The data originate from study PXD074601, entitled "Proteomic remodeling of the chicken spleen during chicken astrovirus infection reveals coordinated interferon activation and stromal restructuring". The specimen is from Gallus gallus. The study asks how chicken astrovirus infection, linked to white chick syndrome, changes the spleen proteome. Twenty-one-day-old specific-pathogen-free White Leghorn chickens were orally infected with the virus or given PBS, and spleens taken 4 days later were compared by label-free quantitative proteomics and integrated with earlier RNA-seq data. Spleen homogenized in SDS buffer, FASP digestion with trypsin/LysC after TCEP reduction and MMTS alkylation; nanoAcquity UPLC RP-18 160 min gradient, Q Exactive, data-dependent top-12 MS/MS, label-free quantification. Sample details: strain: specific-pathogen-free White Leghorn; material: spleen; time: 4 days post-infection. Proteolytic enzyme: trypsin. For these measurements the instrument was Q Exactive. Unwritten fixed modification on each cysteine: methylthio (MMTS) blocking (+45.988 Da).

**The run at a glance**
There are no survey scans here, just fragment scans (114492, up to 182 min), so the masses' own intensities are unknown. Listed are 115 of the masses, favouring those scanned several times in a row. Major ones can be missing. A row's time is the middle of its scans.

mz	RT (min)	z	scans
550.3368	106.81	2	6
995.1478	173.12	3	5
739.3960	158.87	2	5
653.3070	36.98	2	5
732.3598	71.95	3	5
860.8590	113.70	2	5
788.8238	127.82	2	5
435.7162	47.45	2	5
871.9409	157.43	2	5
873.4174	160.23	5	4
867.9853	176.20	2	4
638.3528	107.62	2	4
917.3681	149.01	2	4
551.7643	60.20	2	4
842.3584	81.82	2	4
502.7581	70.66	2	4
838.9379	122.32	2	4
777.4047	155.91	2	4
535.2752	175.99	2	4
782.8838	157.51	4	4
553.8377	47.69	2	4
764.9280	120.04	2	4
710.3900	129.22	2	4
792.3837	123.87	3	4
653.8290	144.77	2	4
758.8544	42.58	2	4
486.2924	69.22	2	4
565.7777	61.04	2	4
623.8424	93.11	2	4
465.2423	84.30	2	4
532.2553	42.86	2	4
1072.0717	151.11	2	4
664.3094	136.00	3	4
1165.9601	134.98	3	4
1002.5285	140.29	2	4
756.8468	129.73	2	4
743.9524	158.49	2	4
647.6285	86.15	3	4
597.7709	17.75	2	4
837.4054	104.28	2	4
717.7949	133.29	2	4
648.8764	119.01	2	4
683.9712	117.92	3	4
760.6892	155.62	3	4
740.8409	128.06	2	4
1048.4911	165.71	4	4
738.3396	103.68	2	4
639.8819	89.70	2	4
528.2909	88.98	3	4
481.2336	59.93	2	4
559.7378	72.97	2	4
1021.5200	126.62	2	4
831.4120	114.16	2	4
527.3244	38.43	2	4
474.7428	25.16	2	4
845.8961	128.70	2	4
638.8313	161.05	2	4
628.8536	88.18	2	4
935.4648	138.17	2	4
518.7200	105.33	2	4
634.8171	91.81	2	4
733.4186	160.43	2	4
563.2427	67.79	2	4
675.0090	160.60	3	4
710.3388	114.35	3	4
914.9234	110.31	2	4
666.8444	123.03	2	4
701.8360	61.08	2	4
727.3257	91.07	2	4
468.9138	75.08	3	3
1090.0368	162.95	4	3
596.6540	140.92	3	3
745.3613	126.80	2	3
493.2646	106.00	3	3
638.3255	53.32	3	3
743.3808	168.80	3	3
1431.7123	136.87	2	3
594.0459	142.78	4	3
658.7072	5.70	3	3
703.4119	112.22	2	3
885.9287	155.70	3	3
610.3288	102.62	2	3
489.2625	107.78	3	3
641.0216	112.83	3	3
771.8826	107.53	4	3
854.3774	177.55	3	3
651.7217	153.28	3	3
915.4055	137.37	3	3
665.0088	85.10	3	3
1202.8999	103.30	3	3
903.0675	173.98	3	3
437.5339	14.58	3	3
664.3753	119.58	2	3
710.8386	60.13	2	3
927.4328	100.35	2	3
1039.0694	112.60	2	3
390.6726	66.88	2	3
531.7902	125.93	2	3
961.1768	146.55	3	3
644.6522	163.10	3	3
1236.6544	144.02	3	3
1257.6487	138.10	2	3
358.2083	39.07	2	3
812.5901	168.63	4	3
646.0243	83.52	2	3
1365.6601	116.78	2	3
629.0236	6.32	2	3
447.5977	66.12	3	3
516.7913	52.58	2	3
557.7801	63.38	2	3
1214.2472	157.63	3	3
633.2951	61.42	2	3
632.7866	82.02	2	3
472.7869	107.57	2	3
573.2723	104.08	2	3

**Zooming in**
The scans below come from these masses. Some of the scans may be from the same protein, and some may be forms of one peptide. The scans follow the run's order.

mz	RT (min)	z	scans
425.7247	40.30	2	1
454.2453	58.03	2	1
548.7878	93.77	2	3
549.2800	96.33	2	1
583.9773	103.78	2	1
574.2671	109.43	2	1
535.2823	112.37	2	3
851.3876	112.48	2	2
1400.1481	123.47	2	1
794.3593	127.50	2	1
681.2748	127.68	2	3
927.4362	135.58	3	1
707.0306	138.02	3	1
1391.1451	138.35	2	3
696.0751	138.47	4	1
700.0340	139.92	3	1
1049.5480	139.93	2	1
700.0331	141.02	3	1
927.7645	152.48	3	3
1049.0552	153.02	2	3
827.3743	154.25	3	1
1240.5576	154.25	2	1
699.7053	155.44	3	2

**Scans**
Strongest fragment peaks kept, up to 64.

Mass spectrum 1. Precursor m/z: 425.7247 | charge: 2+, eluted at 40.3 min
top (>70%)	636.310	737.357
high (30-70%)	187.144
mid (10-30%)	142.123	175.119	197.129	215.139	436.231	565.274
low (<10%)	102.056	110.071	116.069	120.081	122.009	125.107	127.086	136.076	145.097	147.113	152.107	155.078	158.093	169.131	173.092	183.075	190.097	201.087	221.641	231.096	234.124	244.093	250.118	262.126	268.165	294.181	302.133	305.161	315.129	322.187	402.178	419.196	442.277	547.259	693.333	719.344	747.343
Assignment: ITAENFR
Confidence: 99%
From: Peptidyl-prolyl cis-trans isomerase (D0EKR3)
Fragment matches: 737.357 (y6), 636.310 (y5), 187.144 (a2), 565.274 (y4), 436.231 (y3), 175.119 (y1), 197.129 (b2-H2O), 215.139 (b2), 173.092 (internal-TA), 145.097 (internal-TA-CO), 120.081 (imm(F)), 719.344 (y6-H2O), 305.161 (y2-NH3), 315.129 (internal-AEN), 158.093 (y1-NH3), 322.187 (y2), 547.259 (y4-H2O), 201.087 (internal-AE), 102.056 (imm(E)), 244.093 (internal-EN), 268.165 (b3-H2O), 302.133 (internal-TAE), 183.075 (internal-AE-H2O)

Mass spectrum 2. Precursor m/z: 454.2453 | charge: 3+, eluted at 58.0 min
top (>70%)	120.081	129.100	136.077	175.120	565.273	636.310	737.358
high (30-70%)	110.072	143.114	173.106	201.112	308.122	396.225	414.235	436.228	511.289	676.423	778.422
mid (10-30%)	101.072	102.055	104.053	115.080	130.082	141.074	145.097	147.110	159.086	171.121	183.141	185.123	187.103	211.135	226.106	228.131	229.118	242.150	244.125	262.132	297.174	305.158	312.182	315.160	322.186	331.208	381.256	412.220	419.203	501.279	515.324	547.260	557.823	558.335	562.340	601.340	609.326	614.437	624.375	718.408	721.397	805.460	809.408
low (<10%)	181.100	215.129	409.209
Compared with scan 1, the neutral mass is about 510.28 Da heavier. Recurring here: scan 1's y1, y2, y3, y4, y5 and y6.
Assignment: ADKVPITAENFR
Confidence: 99%
From: Peptidyl-prolyl cis-trans isomerase (D0EKR3)
Fragment matches: 737.358 (y6), 120.081 (imm(F)), 636.310 (y5), 175.120 (y1), 565.273 (y4), 414.235 (b4), 436.228 (y3), 511.289 (b5), 396.225 (b4-H2O), 102.055 (imm(E)), 419.203 (y3-NH3), 322.186 (y2), 547.260 (y4-H2O), 624.375 (b6), 305.158 (y2-NH3)

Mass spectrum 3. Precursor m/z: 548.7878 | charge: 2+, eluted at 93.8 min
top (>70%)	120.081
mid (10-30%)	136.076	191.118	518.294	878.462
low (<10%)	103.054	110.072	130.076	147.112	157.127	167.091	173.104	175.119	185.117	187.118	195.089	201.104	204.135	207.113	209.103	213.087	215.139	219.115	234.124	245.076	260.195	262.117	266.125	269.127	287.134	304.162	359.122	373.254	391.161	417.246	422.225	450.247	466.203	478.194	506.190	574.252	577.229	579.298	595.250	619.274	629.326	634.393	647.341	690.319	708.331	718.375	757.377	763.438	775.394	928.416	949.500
Assignment: FADENFILK
Confidence: 99%
From: Peptidyl-prolyl cis-trans isomerase (D0EKR3)
Fragment matches: 120.081 (imm(F)), 191.118 (a2), 878.462 (y7), 506.190 (internal-DENF), 949.500 (y8), 359.122 (internal-DEN), 147.112 (y1), 260.195 (y2), 219.115 (b2), 577.229 (b5), 763.438 (y6), 391.161 (internal-ENF), 245.076 (internal-DE), 262.117 (internal-NF), 201.104 (b2-H2O), 634.393 (y5), 234.124 (internal-NF-CO)

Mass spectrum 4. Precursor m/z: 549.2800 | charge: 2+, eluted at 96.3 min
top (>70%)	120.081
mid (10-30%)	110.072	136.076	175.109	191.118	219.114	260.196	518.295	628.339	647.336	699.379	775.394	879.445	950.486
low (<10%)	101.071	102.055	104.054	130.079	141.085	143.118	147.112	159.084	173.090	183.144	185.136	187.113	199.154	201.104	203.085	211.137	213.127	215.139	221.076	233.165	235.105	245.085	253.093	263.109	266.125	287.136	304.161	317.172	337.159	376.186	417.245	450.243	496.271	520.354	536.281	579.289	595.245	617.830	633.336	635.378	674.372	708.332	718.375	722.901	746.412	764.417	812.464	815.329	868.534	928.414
Relative to scan 3, this peptide measures about 0.98 Da heavier. The peaks in common include scan 3's b2, y1 and y2. Moved by the same mass: that scan's y5 to 635.378, y6 to 764.417, y7 to 879.445, y8 to 950.486.
Assignment: FADEN[+0.9840]FILK
Confidence: 99%
From: Peptidyl-prolyl cis-trans isomerase (D0EKR3)
Fragment matches: 120.081 (imm(F)), 191.118 (a2), 879.445 (y7), 950.486 (y8), 219.114 (b2), 260.196 (y2), 147.112 (y1), 520.354 (y4), 635.378 (y5), 102.055 (imm(E)), 764.417 (y6), 201.104 (b2-H2O), 746.412 (y6-H2O), 376.186 (internal-N[+0.9840]FI)

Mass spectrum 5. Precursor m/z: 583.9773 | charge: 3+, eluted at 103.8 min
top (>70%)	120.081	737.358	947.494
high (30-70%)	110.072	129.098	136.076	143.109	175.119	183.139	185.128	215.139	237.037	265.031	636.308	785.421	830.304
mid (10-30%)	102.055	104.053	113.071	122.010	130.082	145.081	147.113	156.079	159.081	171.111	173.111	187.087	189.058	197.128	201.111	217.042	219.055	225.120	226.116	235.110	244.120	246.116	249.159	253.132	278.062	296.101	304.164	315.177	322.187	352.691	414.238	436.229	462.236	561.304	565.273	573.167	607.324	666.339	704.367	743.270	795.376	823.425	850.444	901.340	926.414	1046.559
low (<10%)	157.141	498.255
Against scan 2, this peptide measures about 389.20 Da heavier. Recurring here: scan 2's y1, y2, y3, y4, y5 and y6.
Assignment: ELFADKVPITAENFR
Confidence: 99%
From: Peptidyl-prolyl cis-trans isomerase (D0EKR3)
Fragment matches: 947.494 (y8), 120.081 (imm(F)), 737.358 (y6), 215.139 (a2), 175.119 (y1), 636.308 (y5), 785.421 (b7-H2O), 565.273 (y4), 102.055 (a1), 704.367 (b6), 436.229 (y3), 322.187 (y2), 850.444 (y7), 1046.559 (y9), 225.120 (b2-H2O), 414.238 (internal-ADKV), 462.236 (internal-FADK)

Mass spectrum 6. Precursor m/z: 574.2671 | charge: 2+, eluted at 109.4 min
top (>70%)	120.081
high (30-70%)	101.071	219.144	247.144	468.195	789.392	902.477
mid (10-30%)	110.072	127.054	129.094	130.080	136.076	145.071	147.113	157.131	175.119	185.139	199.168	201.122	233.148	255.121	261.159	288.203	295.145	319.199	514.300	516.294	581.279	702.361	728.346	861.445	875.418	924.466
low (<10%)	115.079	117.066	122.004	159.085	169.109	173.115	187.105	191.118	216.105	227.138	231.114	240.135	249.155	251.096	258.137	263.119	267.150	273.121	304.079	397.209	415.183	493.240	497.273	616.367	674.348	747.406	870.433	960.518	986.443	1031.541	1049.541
Assignment: GSQFFICTAK
Confidence: 99%
From: Peptidyl-prolyl cis-trans isomerase (D0EKR3)
Fragment matches: 120.081 (imm(F)), 101.071 (imm(Q)), 468.195 (y4), 728.346 (y6), 147.113 (y1), 875.418 (y7), 581.279 (y5), 319.199 (y3), 201.122 (y2-NH3), 493.240 (y8-H2O(2+)), 117.066 (a2), 273.121 (b3), 986.443 (y8-NH3)

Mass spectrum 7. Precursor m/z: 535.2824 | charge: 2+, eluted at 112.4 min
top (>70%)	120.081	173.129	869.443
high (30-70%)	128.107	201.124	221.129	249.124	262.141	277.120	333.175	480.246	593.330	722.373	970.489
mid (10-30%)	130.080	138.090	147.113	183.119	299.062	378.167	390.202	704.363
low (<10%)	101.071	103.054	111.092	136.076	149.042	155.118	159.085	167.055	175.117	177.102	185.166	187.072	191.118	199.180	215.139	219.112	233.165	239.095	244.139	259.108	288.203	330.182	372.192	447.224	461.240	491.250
Assignment: VTFELFADK
Confidence: 99%
From: Peptidyl-prolyl cis-trans isomerase (D0EKR3)
Fragment matches: 120.081 (imm(F)), 173.129 (a2), 869.443 (y7), 277.120 (internal-FE), 480.246 (y4), 593.330 (y5), 333.175 (y3), 722.373 (y6), 970.489 (y8), 201.124 (b2), 249.124 (internal-TF), 221.129 (internal-TF-CO), 262.141 (y2), 390.202 (internal-FEL), 147.113 (y1), 378.167 (internal-TFE), 704.363 (y6-H2O), 330.182 (b3-H2O), 491.250 (internal-TFEL), 447.224 (internal-LFAD), 461.240 (internal-ELFA), 372.192 (internal-FEL-H2O), 219.112 (internal-FA), 187.072 (internal-AD), 191.118 (internal-FA-CO), 259.108 (internal-FE-H2O)

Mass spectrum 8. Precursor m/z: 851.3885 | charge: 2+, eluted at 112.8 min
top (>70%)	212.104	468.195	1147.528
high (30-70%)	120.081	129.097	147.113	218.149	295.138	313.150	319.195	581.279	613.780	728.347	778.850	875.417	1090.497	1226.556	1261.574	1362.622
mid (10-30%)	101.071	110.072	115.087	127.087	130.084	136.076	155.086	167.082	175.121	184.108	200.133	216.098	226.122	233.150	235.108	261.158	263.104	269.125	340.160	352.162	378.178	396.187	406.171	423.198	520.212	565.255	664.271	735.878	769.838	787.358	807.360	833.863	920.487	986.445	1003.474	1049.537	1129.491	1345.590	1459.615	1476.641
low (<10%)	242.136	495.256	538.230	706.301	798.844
Against scan 6, the neutral mass is about 554.24 Da heavier. Shared peaks include that scan's y1, y3, y4, y5, y6 and y7.
Assignment: AGPNTNGSQFFICTAK
Confidence: 99%
From: Peptidyl-prolyl cis-trans isomerase (D0EKR3)
Fragment matches: 468.195 (y4), 212.104 (internal-PN), 1147.528 (y10), 1261.574 (y11), 120.081 (imm(F)), 778.850 (y14-NH3(2+)), 147.113 (y1), 295.138 (internal-PNT-H2O), 581.279 (y5), 319.195 (y3), 875.417 (y7), 218.149 (y2), 728.347 (y6), 1362.622 (y12), 313.150 (internal-PNT), 1090.497 (y9), 1003.474 (y8), 787.358 (y14(2+)), 130.084 (y1-NH3), 184.108 (internal-PN-CO), 269.125 (internal-GPN), 423.198 (b5-H2O), 216.098 (internal-NT), 1476.641 (y13), 807.360 (y15-NH3(2+)), 261.158 (internal-FI), 986.445 (y8-NH3), 101.071 (a2), 226.122 (b3), 1345.590 (y12-NH3), 1459.615 (y13-NH3), 340.160 (b4), 565.255 (y10-H2O(2+)), 538.230 (b6-NH3)

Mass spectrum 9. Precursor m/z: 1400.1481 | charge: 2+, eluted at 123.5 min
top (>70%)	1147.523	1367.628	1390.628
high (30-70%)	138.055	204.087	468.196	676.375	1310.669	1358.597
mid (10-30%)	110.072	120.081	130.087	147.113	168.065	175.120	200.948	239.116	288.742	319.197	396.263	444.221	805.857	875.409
Assignment: HTGPGILSM[+15.9949]ANAGPNTN[+0.9840]GSQFFICTAK at M+2
Confidence: 80%
Not ruled out: other - 20%
From: Peptidyl-prolyl cis-trans isomerase (D0EKR3), if the peptide is right
Fragment matches: 1390.628 (prec-NH3(2+)), 1147.523 (y10), 468.196 (y4), 676.375 (b7), 875.409 (y7), 239.116 (b2), 147.113 (y1), 319.197 (y3), 110.072 (imm(H)), 120.081 (imm(F)), 130.087 (y1-NH3)

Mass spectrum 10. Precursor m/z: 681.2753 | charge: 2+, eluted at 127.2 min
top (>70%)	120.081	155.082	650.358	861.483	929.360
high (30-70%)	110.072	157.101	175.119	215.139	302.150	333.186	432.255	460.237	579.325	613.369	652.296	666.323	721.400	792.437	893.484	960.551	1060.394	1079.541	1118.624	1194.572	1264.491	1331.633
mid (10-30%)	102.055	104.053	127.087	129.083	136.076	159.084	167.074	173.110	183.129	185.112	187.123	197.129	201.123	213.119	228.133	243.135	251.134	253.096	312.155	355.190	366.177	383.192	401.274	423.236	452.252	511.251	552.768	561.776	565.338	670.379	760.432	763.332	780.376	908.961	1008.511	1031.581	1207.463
Assignment: PGFMCQGGDFTR
Confidence: 99%
From: Peptidyl-prolyl cis-trans isomerase (D0EKR3)
Fragment matches: 155.082 (b2), 120.081 (imm(F)), 929.360 (y8), 302.150 (b3), 175.119 (y1), 1264.491 (y11), 652.296 (y6), 1060.394 (y9), 423.236 (y3), 127.087 (a2), 1207.463 (y10), 763.332 (y7-NH3), 104.053 (imm(M))

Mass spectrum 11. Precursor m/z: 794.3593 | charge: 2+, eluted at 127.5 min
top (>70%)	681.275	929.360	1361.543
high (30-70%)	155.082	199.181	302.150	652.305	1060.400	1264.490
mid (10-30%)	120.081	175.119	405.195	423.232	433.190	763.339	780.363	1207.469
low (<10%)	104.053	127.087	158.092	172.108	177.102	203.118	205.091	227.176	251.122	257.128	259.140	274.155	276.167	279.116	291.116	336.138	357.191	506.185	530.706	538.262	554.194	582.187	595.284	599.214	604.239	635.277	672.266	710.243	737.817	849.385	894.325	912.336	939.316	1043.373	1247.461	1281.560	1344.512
Relative to scan 10, this peptide measures about 226.17 Da heavier. The peaks in common include scan 10's y1, y3, y6, y8, y9, y10 and y11.
Assignment: IIPGFMCQGGDFTR
Confidence: 99%
From: Peptidyl-prolyl cis-trans isomerase (D0EKR3)
Fragment matches: 681.275 (y12(2+)), 929.360 (y8), 1361.543 (y12), 302.150 (internal-PGF), 155.082 (internal-PG), 1060.400 (y9), 1264.490 (y11), 652.305 (y6), 199.181 (a2), 423.232 (y3), 780.363 (y7), 1207.469 (y10), 120.081 (imm(F)), 175.119 (y1), 433.190 (internal-PGFM), 763.339 (y7-NH3), 127.087 (internal-PG-CO), 227.176 (b2), 595.284 (y5), 672.266 (y12-H2O(2+)), 251.122 (internal-FM-CO), 710.243 (internal-PGFMCQ), 104.053 (imm(M)), 582.187 (internal-PGFMC), 912.336 (y8-NH3), 279.116 (internal-FM), 276.167 (y2), 538.262 (y4), 1344.512 (y12-NH3), 336.138 (internal-GFM), 604.239 (y10(2+)), 1247.461 (y11-NH3), 1043.373 (y9-NH3), 259.140 (y2-NH3), 635.277 (y6-NH3), 530.706 (y9(2+)), 737.817 (y13(2+)), 158.092 (y1-NH3)

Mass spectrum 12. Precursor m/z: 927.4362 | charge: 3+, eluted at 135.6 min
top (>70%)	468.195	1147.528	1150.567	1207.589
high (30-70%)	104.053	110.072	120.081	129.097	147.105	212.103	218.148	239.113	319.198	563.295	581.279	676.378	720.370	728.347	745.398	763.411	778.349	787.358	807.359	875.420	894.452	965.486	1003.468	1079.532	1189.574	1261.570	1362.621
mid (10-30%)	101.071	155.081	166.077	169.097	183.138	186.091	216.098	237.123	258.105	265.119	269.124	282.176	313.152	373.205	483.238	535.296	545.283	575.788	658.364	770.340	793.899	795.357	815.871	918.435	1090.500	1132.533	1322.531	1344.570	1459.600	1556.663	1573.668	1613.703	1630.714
Relative to scan 8, this peptide measures about 1078.52 Da heavier. Recurring here: that scan's y6, y7, y8, y9, y10, y11, y12 and y14(2+).
Assignment: HTGPGILSMANAGPNTNGSQFFICTAK
Confidence: 99%
From: Peptidyl-prolyl cis-trans isomerase (D0EKR3)
Fragment matches: 1207.589 (b13), 468.195 (y4), 1150.567 (b12), 1147.528 (y10), 875.420 (y7), 778.349 (y14-H2O(2+)), 1261.570 (y11), 563.295 (b6), 110.072 (imm(H)), 676.378 (b7), 965.486 (b10), 787.358 (y14(2+)), 581.279 (y5), 212.103 (internal-PN), 728.347 (y6), 1079.532 (b11), 120.081 (imm(F)), 319.198 (y3), 239.113 (b2), 1362.621 (y12), 745.398 (b8-H2O), 1189.574 (b13-H2O), 807.359 (y15-NH3(2+)), 763.411 (b8), 104.053 (imm(M)), 894.452 (b9), 218.148 (y2), 1003.468 (y8), 575.788 (b12(2+)), 1090.500 (y9), 313.152 (internal-PNT), 545.283 (b6-H2O), 815.871 (y15(2+)), 101.071 (imm(Q)), 1613.703 (y15-NH3), 373.205 (b8-H2O(2+)), 658.364 (b7-H2O), 269.124 (internal-GPN), 155.081 (internal-GP), 535.296 (a6), 216.098 (internal-NT)

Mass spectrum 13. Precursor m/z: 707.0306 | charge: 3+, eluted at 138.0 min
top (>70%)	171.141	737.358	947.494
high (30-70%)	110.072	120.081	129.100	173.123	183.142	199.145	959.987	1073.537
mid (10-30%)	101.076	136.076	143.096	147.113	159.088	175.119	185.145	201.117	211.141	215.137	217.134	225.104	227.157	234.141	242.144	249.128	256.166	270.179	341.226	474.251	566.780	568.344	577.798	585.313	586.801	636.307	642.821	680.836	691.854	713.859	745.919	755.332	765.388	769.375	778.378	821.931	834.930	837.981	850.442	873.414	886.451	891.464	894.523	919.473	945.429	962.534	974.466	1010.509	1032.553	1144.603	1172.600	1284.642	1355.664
Against scan 5, the neutral mass is about 369.16 Da heavier. The peaks in common include scan 5's y1, y5, y6, y7 and y8. Shifted by that mass: scan 5's b6 to 1073.537 (b9 here).
Assignment: VTFELFADKVPITAENFR with a sodium ion in place of a proton (+21.982 Da); the site is not settled
Confidence: 90%
From: Peptidyl-prolyl cis-trans isomerase (D0EKR3)
Fragment matches: 947.494 (y8), 737.358 (y6), 120.081 (imm(F)), 959.987 (y16(2+)), 1073.537 (b9), 1010.509 (y17(2+)), 1144.603 (a10), 821.931 (y14(2+)), 586.801 (b10(2+)), 765.388 (y13(2+)), 636.307 (y5), 474.251 (y8(2+)), 850.442 (y7), 175.119 (y1), 886.451 (y15(2+)), 577.798 (b10-H2O(2+)), 1172.600 (b10), 945.429 (b8), 691.854 (y12(2+))

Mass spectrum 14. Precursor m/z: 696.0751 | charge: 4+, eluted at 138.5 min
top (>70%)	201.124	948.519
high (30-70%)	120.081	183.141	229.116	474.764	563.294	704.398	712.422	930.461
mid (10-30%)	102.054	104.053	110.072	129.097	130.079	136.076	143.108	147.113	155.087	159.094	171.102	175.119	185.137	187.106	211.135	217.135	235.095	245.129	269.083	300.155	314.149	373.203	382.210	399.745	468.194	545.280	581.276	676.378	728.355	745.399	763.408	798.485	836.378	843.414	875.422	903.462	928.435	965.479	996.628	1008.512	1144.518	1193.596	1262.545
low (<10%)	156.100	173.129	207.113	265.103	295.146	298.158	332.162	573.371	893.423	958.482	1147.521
Relative to scan 12, the neutral mass is about 0.98 Da heavier. The peaks in common include that scan's b7, b8, b10, y4, y5, y6, y7 and y10. Moved by the same mass: that scan's y11 to 1262.545.
Assignment: HTGPGILSMANAGPNTN[+0.9840]GSQFFICTAK
Confidence: 80%
Not ruled out: other - 20%
From: Peptidyl-prolyl cis-trans isomerase (D0EKR3), if the peptide is right
Fragment matches: 201.124 (y2-NH3), 120.081 (imm(F)), 563.294 (b6), 110.072 (imm(H)), 728.355 (y6), 104.053 (imm(M)), 745.399 (b8-H2O), 468.194 (y4), 875.422 (y7), 147.113 (y1), 763.408 (b8), 676.378 (b7), 373.203 (b8-H2O(2+)), 581.276 (y5), 1262.545 (y11), 545.280 (b6-H2O), 382.210 (b8(2+)), 965.479 (b10), 1147.521 (y10), 332.162 (internal-LSM)

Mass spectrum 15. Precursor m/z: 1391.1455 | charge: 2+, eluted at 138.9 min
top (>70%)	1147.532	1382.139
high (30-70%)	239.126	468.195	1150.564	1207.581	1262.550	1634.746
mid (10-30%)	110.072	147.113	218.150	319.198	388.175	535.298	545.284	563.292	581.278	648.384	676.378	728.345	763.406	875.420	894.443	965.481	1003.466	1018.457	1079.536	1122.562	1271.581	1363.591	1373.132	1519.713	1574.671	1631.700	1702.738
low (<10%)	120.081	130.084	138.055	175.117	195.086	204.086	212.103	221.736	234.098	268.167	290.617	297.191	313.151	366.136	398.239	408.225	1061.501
Against scan 12, the neutral mass is about 0.99 Da heavier. Recurring here: scan 12's y2, y3, y4, y5, y6, y7, y8 and y10. Moved by the same mass: that scan's y11 to 1262.550, y12 to 1363.591.
Assignment: HTGPGILSMANAGPNTN[+0.9840]GSQFFICTAK
Confidence: 99%
From: Peptidyl-prolyl cis-trans isomerase (D0EKR3)
Fragment matches: 1382.139 (prec-H2O(2+)), 1147.532 (y10), 468.195 (y4), 1150.564 (b12), 1634.746 (b17), 1207.581 (b13), 1262.550 (y11), 581.278 (y5), 728.345 (y6), 965.481 (b10), 563.292 (b6), 1079.536 (b11), 676.378 (b7), 1631.700 (y15), 875.420 (y7), 110.072 (imm(H)), 319.198 (y3), 1574.671 (y14), 1519.713 (b16), 1702.738 (y16), 894.443 (b9), 1363.591 (y12), 1122.562 (a12), 535.298 (a6), 545.284 (b6-H2O), 763.406 (b8), 218.150 (y2), 147.113 (y1), 1003.466 (y8), 1018.457 (b21-H2O(2+)), 648.384 (a7), 1061.501 (b11-H2O), 120.081 (imm(F)), 130.084 (y1-NH3), 313.151 (internal-PNT), 408.225 (internal-FFI), 212.103 (internal-PN), 268.167 (internal-PGI)

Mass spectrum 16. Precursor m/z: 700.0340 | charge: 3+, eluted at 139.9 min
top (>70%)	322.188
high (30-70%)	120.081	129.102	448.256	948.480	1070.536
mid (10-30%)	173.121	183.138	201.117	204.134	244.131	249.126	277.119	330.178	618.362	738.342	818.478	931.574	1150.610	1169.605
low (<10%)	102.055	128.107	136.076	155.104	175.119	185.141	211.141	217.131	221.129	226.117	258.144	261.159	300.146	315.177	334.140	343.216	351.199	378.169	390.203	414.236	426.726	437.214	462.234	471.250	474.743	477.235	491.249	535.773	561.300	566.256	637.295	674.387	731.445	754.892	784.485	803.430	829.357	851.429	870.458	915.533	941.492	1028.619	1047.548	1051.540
Assignment: VTFELFADKVPITAEN[+0.9840]FR
Confidence: 99%
From: Peptidyl-prolyl cis-trans isomerase (D0EKR3)
Fragment matches: 322.188 (y2), 948.480 (y8), 120.081 (imm(F)), 738.342 (y6), 1150.610 (b10), 330.178 (b3-H2O), 390.203 (internal-FEL), 851.429 (y7), 1047.548 (y9), 437.214 (y3), 102.055 (imm(E)), 378.169 (internal-TFE), 175.119 (y1), 474.743 (y8(2+)), 637.295 (y5), 477.235 (b4), 414.236 (internal-ADKV), 462.234 (internal-FADK), 1051.540 (b9), 566.256 (y4), 491.249 (internal-TFEL), 754.892 (y13(2+)), 334.140 (internal-FAD)

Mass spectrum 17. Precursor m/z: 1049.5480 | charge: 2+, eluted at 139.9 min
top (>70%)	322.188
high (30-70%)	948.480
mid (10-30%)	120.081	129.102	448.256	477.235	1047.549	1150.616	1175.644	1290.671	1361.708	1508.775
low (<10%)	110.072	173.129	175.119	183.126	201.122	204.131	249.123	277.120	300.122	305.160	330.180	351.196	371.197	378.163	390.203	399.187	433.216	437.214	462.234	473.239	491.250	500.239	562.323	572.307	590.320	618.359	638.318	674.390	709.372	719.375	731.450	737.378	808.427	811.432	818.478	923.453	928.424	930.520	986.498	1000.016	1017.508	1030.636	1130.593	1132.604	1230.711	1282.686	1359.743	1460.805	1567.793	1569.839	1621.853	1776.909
Same neutral mass as scan 16, in a different charge state and at about the same time. Shared peaks include that scan's b4, b10, y1, y2, y3, y8 and y9.
Assignment: VTFELFADKVPITAEN[+0.9840]FR
Confidence: 99%
From: Peptidyl-prolyl cis-trans isomerase (D0EKR3)
Fragment matches: 322.188 (y2), 948.480 (y8), 1150.616 (b10), 1361.708 (y12), 1508.775 (y13), 120.081 (imm(F)), 1047.549 (y9), 477.235 (b4), 1290.671 (y11), 1175.644 (y10), 330.180 (b3-H2O), 277.120 (internal-FE), 390.203 (internal-FEL), 491.250 (internal-TFEL), 437.214 (y3), 590.320 (b5), 175.119 (y1), 1776.909 (b16), 201.122 (b2), 1132.604 (b10-H2O), 1621.853 (y14), 249.123 (internal-TF), 562.323 (a5), 923.453 (b8), 572.307 (b5-H2O), 808.427 (b7), 1000.016 (y17(2+)), 305.160 (y2-NH3), 462.234 (internal-FADK), 173.129 (a2), 811.432 (y14(2+)), 719.375 (b6-H2O)

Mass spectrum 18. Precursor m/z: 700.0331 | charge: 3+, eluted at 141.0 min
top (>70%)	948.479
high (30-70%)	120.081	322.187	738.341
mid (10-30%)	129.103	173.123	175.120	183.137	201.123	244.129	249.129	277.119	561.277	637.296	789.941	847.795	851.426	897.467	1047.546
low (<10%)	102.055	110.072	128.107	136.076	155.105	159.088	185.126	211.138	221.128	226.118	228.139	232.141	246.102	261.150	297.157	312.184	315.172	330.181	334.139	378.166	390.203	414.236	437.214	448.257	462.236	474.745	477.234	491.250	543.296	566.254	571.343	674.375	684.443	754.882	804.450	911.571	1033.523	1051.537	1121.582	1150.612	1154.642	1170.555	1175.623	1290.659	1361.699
Same precursor as scan 16. Recurring here: that scan's y4, y5, y6, y7, y8, y8(2+), y9 and y13(2+).
Assignment: VTFELFADKVPITAEN[+0.9840]FR
Confidence: 99%
From: Peptidyl-prolyl cis-trans isomerase (D0EKR3)
Fragment matches: 948.479 (y8), 120.081 (imm(F)), 322.187 (y2), 738.341 (y6), 277.119 (internal-FE), 201.123 (b2), 1047.546 (y9), 851.426 (y7), 175.120 (y1), 637.296 (y5), 244.129 (internal-DK), 390.203 (internal-FEL), 1150.612 (b10), 330.181 (b3-H2O), 474.745 (y8(2+)), 462.236 (internal-FADK), 378.166 (internal-TFE), 477.234 (b4), 1361.699 (y12), 414.236 (internal-ADKV), 1290.659 (y11), 566.254 (y4), 754.882 (y13(2+)), 437.214 (y3), 1051.537 (b9), 1175.623 (y10), 491.250 (internal-TFEL), 334.139 (internal-FAD), 102.055 (imm(E)), 1033.523 (b9-H2O)

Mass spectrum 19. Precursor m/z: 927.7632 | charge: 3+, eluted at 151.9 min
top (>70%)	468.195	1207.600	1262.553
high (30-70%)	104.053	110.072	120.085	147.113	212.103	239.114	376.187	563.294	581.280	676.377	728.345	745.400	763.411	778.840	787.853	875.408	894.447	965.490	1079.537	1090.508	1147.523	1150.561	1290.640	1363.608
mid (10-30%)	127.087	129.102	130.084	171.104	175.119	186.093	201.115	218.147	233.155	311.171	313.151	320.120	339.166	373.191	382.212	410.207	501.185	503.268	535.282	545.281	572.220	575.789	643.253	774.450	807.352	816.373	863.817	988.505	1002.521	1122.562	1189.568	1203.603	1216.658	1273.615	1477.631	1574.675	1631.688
Same neutral mass as scan 15, in a different charge state, but 13 min later. The peaks in common include that scan's y5, y6, y7, y10, y11, y12, y14 and y15.
Assignment: HTGPGILSMANAGPNTN[+0.9840]GSQFFICTAK
Confidence: 99%
From: Peptidyl-prolyl cis-trans isomerase (D0EKR3)
Fragment matches: 1207.600 (b13), 468.195 (y4), 1262.553 (y11), 1150.561 (b12), 778.840 (y14-H2O(2+)), 1147.523 (y10), 212.103 (internal-PN), 965.490 (b10), 875.408 (y7), 581.280 (y5), 563.294 (b6), 676.377 (b7), 147.113 (y1), 728.345 (y6), 1363.608 (y12), 1079.537 (b11), 787.853 (y14(2+)), 745.400 (b8-H2O), 894.447 (b9), 110.072 (imm(H)), 239.114 (b2), 104.053 (imm(M)), 1090.508 (y9), 763.411 (b8), 1189.568 (b13-H2O), 1574.675 (y14), 218.147 (y2), 129.102 (y1-H2O), 313.151 (internal-PNT), 575.789 (b12(2+)), 1631.688 (y15), 816.373 (y15(2+)), 382.212 (b8(2+)), 130.084 (y1-NH3), 545.281 (b6-H2O), 807.352 (y15-H2O(2+)), 1477.631 (y13)

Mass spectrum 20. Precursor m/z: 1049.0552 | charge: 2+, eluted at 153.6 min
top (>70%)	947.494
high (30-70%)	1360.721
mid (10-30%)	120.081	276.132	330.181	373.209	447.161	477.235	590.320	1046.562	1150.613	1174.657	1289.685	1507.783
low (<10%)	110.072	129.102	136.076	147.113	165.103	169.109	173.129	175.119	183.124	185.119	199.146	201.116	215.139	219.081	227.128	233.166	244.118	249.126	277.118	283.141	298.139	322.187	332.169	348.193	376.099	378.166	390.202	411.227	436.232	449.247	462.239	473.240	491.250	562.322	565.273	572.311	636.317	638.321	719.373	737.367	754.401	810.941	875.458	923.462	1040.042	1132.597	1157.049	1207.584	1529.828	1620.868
Against scan 18, this peptide measures about 0.98 Da lighter. Shared peaks include scan 18's b4, b10, y1 and y2. Moved by the same mass: that scan's y3 to 436.232, y4 to 565.273, y5 to 636.317, y6 to 737.367, y8 to 947.494.
Assignment: VTFELFADKVPITAENFR
Confidence: 99%
From: Peptidyl-prolyl cis-trans isomerase (D0EKR3)
Fragment matches: 947.494 (y8), 1360.721 (y12), 1507.783 (y13), 120.081 (imm(F)), 1046.562 (y9), 1289.685 (y11), 1174.657 (y10), 1150.613 (b10), 477.235 (b4), 330.181 (b3-H2O), 590.320 (b5), 277.118 (internal-FE), 737.367 (y6), 1620.868 (y14), 378.166 (internal-TFE), 491.250 (internal-TFEL), 249.126 (internal-TF), 1132.597 (b10-H2O), 390.202 (internal-FEL), 175.119 (y1), 562.322 (a5), 1040.042 (prec-H2O(2+)), 436.232 (y3), 810.941 (y14(2+)), 572.311 (b5-H2O), 173.129 (a2), 322.187 (y2), 348.193 (b3), 923.462 (b8), 636.317 (y5), 215.139 (internal-IT), 719.373 (b6-H2O), 875.458 (y15(2+)), 565.273 (y4), 754.401 (y13(2+))

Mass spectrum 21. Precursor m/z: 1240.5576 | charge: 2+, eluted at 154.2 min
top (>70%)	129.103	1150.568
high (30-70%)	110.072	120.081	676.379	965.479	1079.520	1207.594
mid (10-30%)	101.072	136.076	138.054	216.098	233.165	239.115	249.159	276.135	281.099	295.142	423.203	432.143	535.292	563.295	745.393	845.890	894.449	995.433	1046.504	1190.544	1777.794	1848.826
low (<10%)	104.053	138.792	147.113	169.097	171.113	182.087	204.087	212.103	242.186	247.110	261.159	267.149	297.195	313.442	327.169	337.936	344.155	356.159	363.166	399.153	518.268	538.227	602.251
Compared with scan 12, the neutral mass is about 300.19 Da lighter. Shared peaks include scan 12's b2, b6, b7, b9, b10, b11, b12 and b13. Moved by the same mass: that scan's y5 to 281.099 (y2 here).
Assignment: HTGPGILSMANAGPNTNGSQFFIC
Confidence: 90%
From: Peptidyl-prolyl cis-trans isomerase (D0EKR3)
Fragment matches: 1150.568 (b12), 1207.594 (b13), 965.479 (b10), 110.072 (imm(H)), 1079.520 (b11), 676.379 (b7), 120.081 (imm(F)), 894.449 (b9), 1777.794 (b19), 563.295 (b6), 239.115 (b2), 845.890 (b18(2+)), 233.165 (internal-FI-CO), 1190.544 (b13-NH3), 281.099 (y2), 101.072 (imm(Q)), 295.142 (internal-FF), 423.203 (internal-QFF), 276.135 (internal-QF), 745.393 (b8-H2O), 216.098 (internal-NT), 267.149 (internal-FF-CO), 261.159 (internal-FI), 212.103 (internal-PN), 363.166 (internal-SQF), 171.113 (internal-GI), 104.053 (imm(M))

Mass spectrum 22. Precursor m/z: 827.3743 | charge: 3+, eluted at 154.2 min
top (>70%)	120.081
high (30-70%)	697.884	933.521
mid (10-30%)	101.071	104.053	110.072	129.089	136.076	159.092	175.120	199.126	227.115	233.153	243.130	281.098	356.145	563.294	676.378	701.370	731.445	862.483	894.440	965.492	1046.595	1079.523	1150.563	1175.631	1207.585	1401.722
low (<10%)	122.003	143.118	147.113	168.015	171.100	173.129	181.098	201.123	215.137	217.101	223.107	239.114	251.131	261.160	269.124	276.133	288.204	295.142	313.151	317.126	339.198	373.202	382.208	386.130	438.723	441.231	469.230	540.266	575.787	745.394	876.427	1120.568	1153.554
Same neutral mass as scan 21, in a different charge state and at about the same time. Recurring here: scan 21's b6, b7, b9, b10, b11, b12, b13 and y2.
Assignment: HTGPGILSMANAGPNTNGSQFFIC
Confidence: 90%
From: Peptidyl-prolyl cis-trans isomerase (D0EKR3)
Fragment matches: 120.081 (imm(F)), 1150.563 (b12), 110.072 (imm(H)), 1207.585 (b13), 281.098 (y2), 1079.523 (b11), 676.378 (b7), 104.053 (imm(M)), 965.492 (b10), 563.294 (b6), 101.071 (imm(Q)), 894.440 (b9), 745.394 (b8-H2O), 575.787 (b12(2+)), 540.266 (b11(2+)), 438.723 (b9-H2O(2+)), 239.114 (b2), 373.202 (b8-H2O(2+)), 295.142 (internal-FF), 382.208 (b8(2+)), 201.123 (internal-LS), 261.160 (internal-FI), 173.129 (internal-LS-CO), 276.133 (internal-QF), 168.015 (y1), 317.126 (internal-MAN), 269.124 (internal-GPN), 313.151 (internal-PNT)

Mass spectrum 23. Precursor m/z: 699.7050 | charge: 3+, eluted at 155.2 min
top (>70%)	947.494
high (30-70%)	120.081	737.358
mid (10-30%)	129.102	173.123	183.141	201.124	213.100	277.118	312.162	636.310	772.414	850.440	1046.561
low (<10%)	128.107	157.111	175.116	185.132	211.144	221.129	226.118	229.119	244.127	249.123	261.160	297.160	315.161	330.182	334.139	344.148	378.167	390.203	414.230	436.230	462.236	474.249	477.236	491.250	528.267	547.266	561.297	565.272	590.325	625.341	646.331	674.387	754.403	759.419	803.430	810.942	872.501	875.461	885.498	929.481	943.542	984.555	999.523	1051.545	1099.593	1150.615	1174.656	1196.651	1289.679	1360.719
The same neutral mass as scan 20, in a different charge state, but 2 min later. Recurring here: that scan's y8, y9, y10, y11, y12, y13(2+), y14(2+) and y15(2+).
Assignment: VTFELFADKVPITAENFR
Confidence: 99%
From: Peptidyl-prolyl cis-trans isomerase (D0EKR3)
Fragment matches: 947.494 (y8), 737.358 (y6), 120.081 (imm(F)), 201.124 (b2), 277.118 (internal-FE), 850.440 (y7), 1046.561 (y9), 636.310 (y5), 249.123 (internal-TF), 547.266 (y4-H2O), 474.249 (y8(2+)), 1150.615 (b10), 244.127 (internal-DK), 390.203 (internal-FEL), 378.167 (internal-TFE), 175.116 (y1), 330.182 (b3-H2O), 221.129 (internal-TF-CO), 462.236 (internal-FADK), 565.272 (y4), 436.230 (y3), 211.144 (internal-PI), 477.236 (b4), 1289.679 (y11), 334.139 (internal-FAD), 1174.656 (y10), 875.461 (y15(2+)), 1360.719 (y12), 491.250 (internal-TFEL), 929.481 (y8-H2O), 754.403 (y13(2+)), 1051.545 (b9), 261.160 (internal-LF), 810.942 (y14(2+)), 999.523 (y17(2+))
Another precursor seems to contribute: TTPDVIFVFGFR (2+), giving 625.341 (y5), 772.414 (y6), 885.498 (y7), 1099.593 (y9), 1196.651 (y10)

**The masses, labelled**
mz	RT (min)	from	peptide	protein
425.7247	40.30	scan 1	ITAENFR	Peptidyl-prolyl cis-trans isomerase (D0EKR3)
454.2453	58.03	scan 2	ADKVPITAENFR	Peptidyl-prolyl cis-trans isomerase (D0EKR3)
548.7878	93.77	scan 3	FADENFILK	Peptidyl-prolyl cis-trans isomerase (D0EKR3)
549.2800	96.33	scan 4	FADEN[+0.9840]FILK	Peptidyl-prolyl cis-trans isomerase (D0EKR3)
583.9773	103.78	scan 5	ELFADKVPITAENFR	Peptidyl-prolyl cis-trans isomerase (D0EKR3)
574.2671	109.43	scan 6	GSQFFICTAK	Peptidyl-prolyl cis-trans isomerase (D0EKR3)
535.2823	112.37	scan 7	VTFELFADK	Peptidyl-prolyl cis-trans isomerase (D0EKR3)
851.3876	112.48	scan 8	AGPNTNGSQFFICTAK	Peptidyl-prolyl cis-trans isomerase (D0EKR3)
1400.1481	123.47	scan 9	HTGPGILSM[+15.9949]ANAGPNTN[+0.9840]GSQFFICTAK at M+2 (uncertain)	Peptidyl-prolyl cis-trans isomerase (D0EKR3), if the peptide is right
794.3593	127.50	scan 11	IIPGFMCQGGDFTR	Peptidyl-prolyl cis-trans isomerase (D0EKR3)
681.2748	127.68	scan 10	PGFMCQGGDFTR	Peptidyl-prolyl cis-trans isomerase (D0EKR3)
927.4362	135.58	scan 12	HTGPGILSMANAGPNTNGSQFFICTAK	Peptidyl-prolyl cis-trans isomerase (D0EKR3)
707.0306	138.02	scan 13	VTFELFADKVPITAENFR with a sodium ion in place of a proton (+21.982 Da); the site is not settled	Peptidyl-prolyl cis-trans isomerase (D0EKR3)
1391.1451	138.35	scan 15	HTGPGILSMANAGPNTN[+0.9840]GSQFFICTAK	Peptidyl-prolyl cis-trans isomerase (D0EKR3)
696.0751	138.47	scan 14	HTGPGILSMANAGPNTN[+0.9840]GSQFFICTAK (uncertain)	Peptidyl-prolyl cis-trans isomerase (D0EKR3), if the peptide is right
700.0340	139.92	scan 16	VTFELFADKVPITAEN[+0.9840]FR	Peptidyl-prolyl cis-trans isomerase (D0EKR3)
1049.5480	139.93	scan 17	VTFELFADKVPITAEN[+0.9840]FR	Peptidyl-prolyl cis-trans isomerase (D0EKR3)
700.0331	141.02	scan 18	VTFELFADKVPITAEN[+0.9840]FR	Peptidyl-prolyl cis-trans isomerase (D0EKR3)
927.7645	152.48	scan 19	HTGPGILSMANAGPNTN[+0.9840]GSQFFICTAK	Peptidyl-prolyl cis-trans isomerase (D0EKR3)
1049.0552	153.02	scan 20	VTFELFADKVPITAENFR	Peptidyl-prolyl cis-trans isomerase (D0EKR3)
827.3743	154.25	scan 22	HTGPGILSMANAGPNTNGSQFFIC	Peptidyl-prolyl cis-trans isomerase (D0EKR3)
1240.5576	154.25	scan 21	HTGPGILSMANAGPNTNGSQFFIC	Peptidyl-prolyl cis-trans isomerase (D0EKR3)
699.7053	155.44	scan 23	VTFELFADKVPITAENFR	Peptidyl-prolyl cis-trans isomerase (D0EKR3)

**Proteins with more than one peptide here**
- Scans 1, 2, 3, 4, 5, 6, 7, 8, 10, 11, 12, 13, 15, 16, 17, 18, 19, 20, 21, 22 and 23: 12 peptides of Peptidyl-prolyl cis-trans isomerase (D0EKR3). These scans cover residues 20-37, 56-69 and 83-118 of its 165 residues. Scans 9 and 14 may belong here too.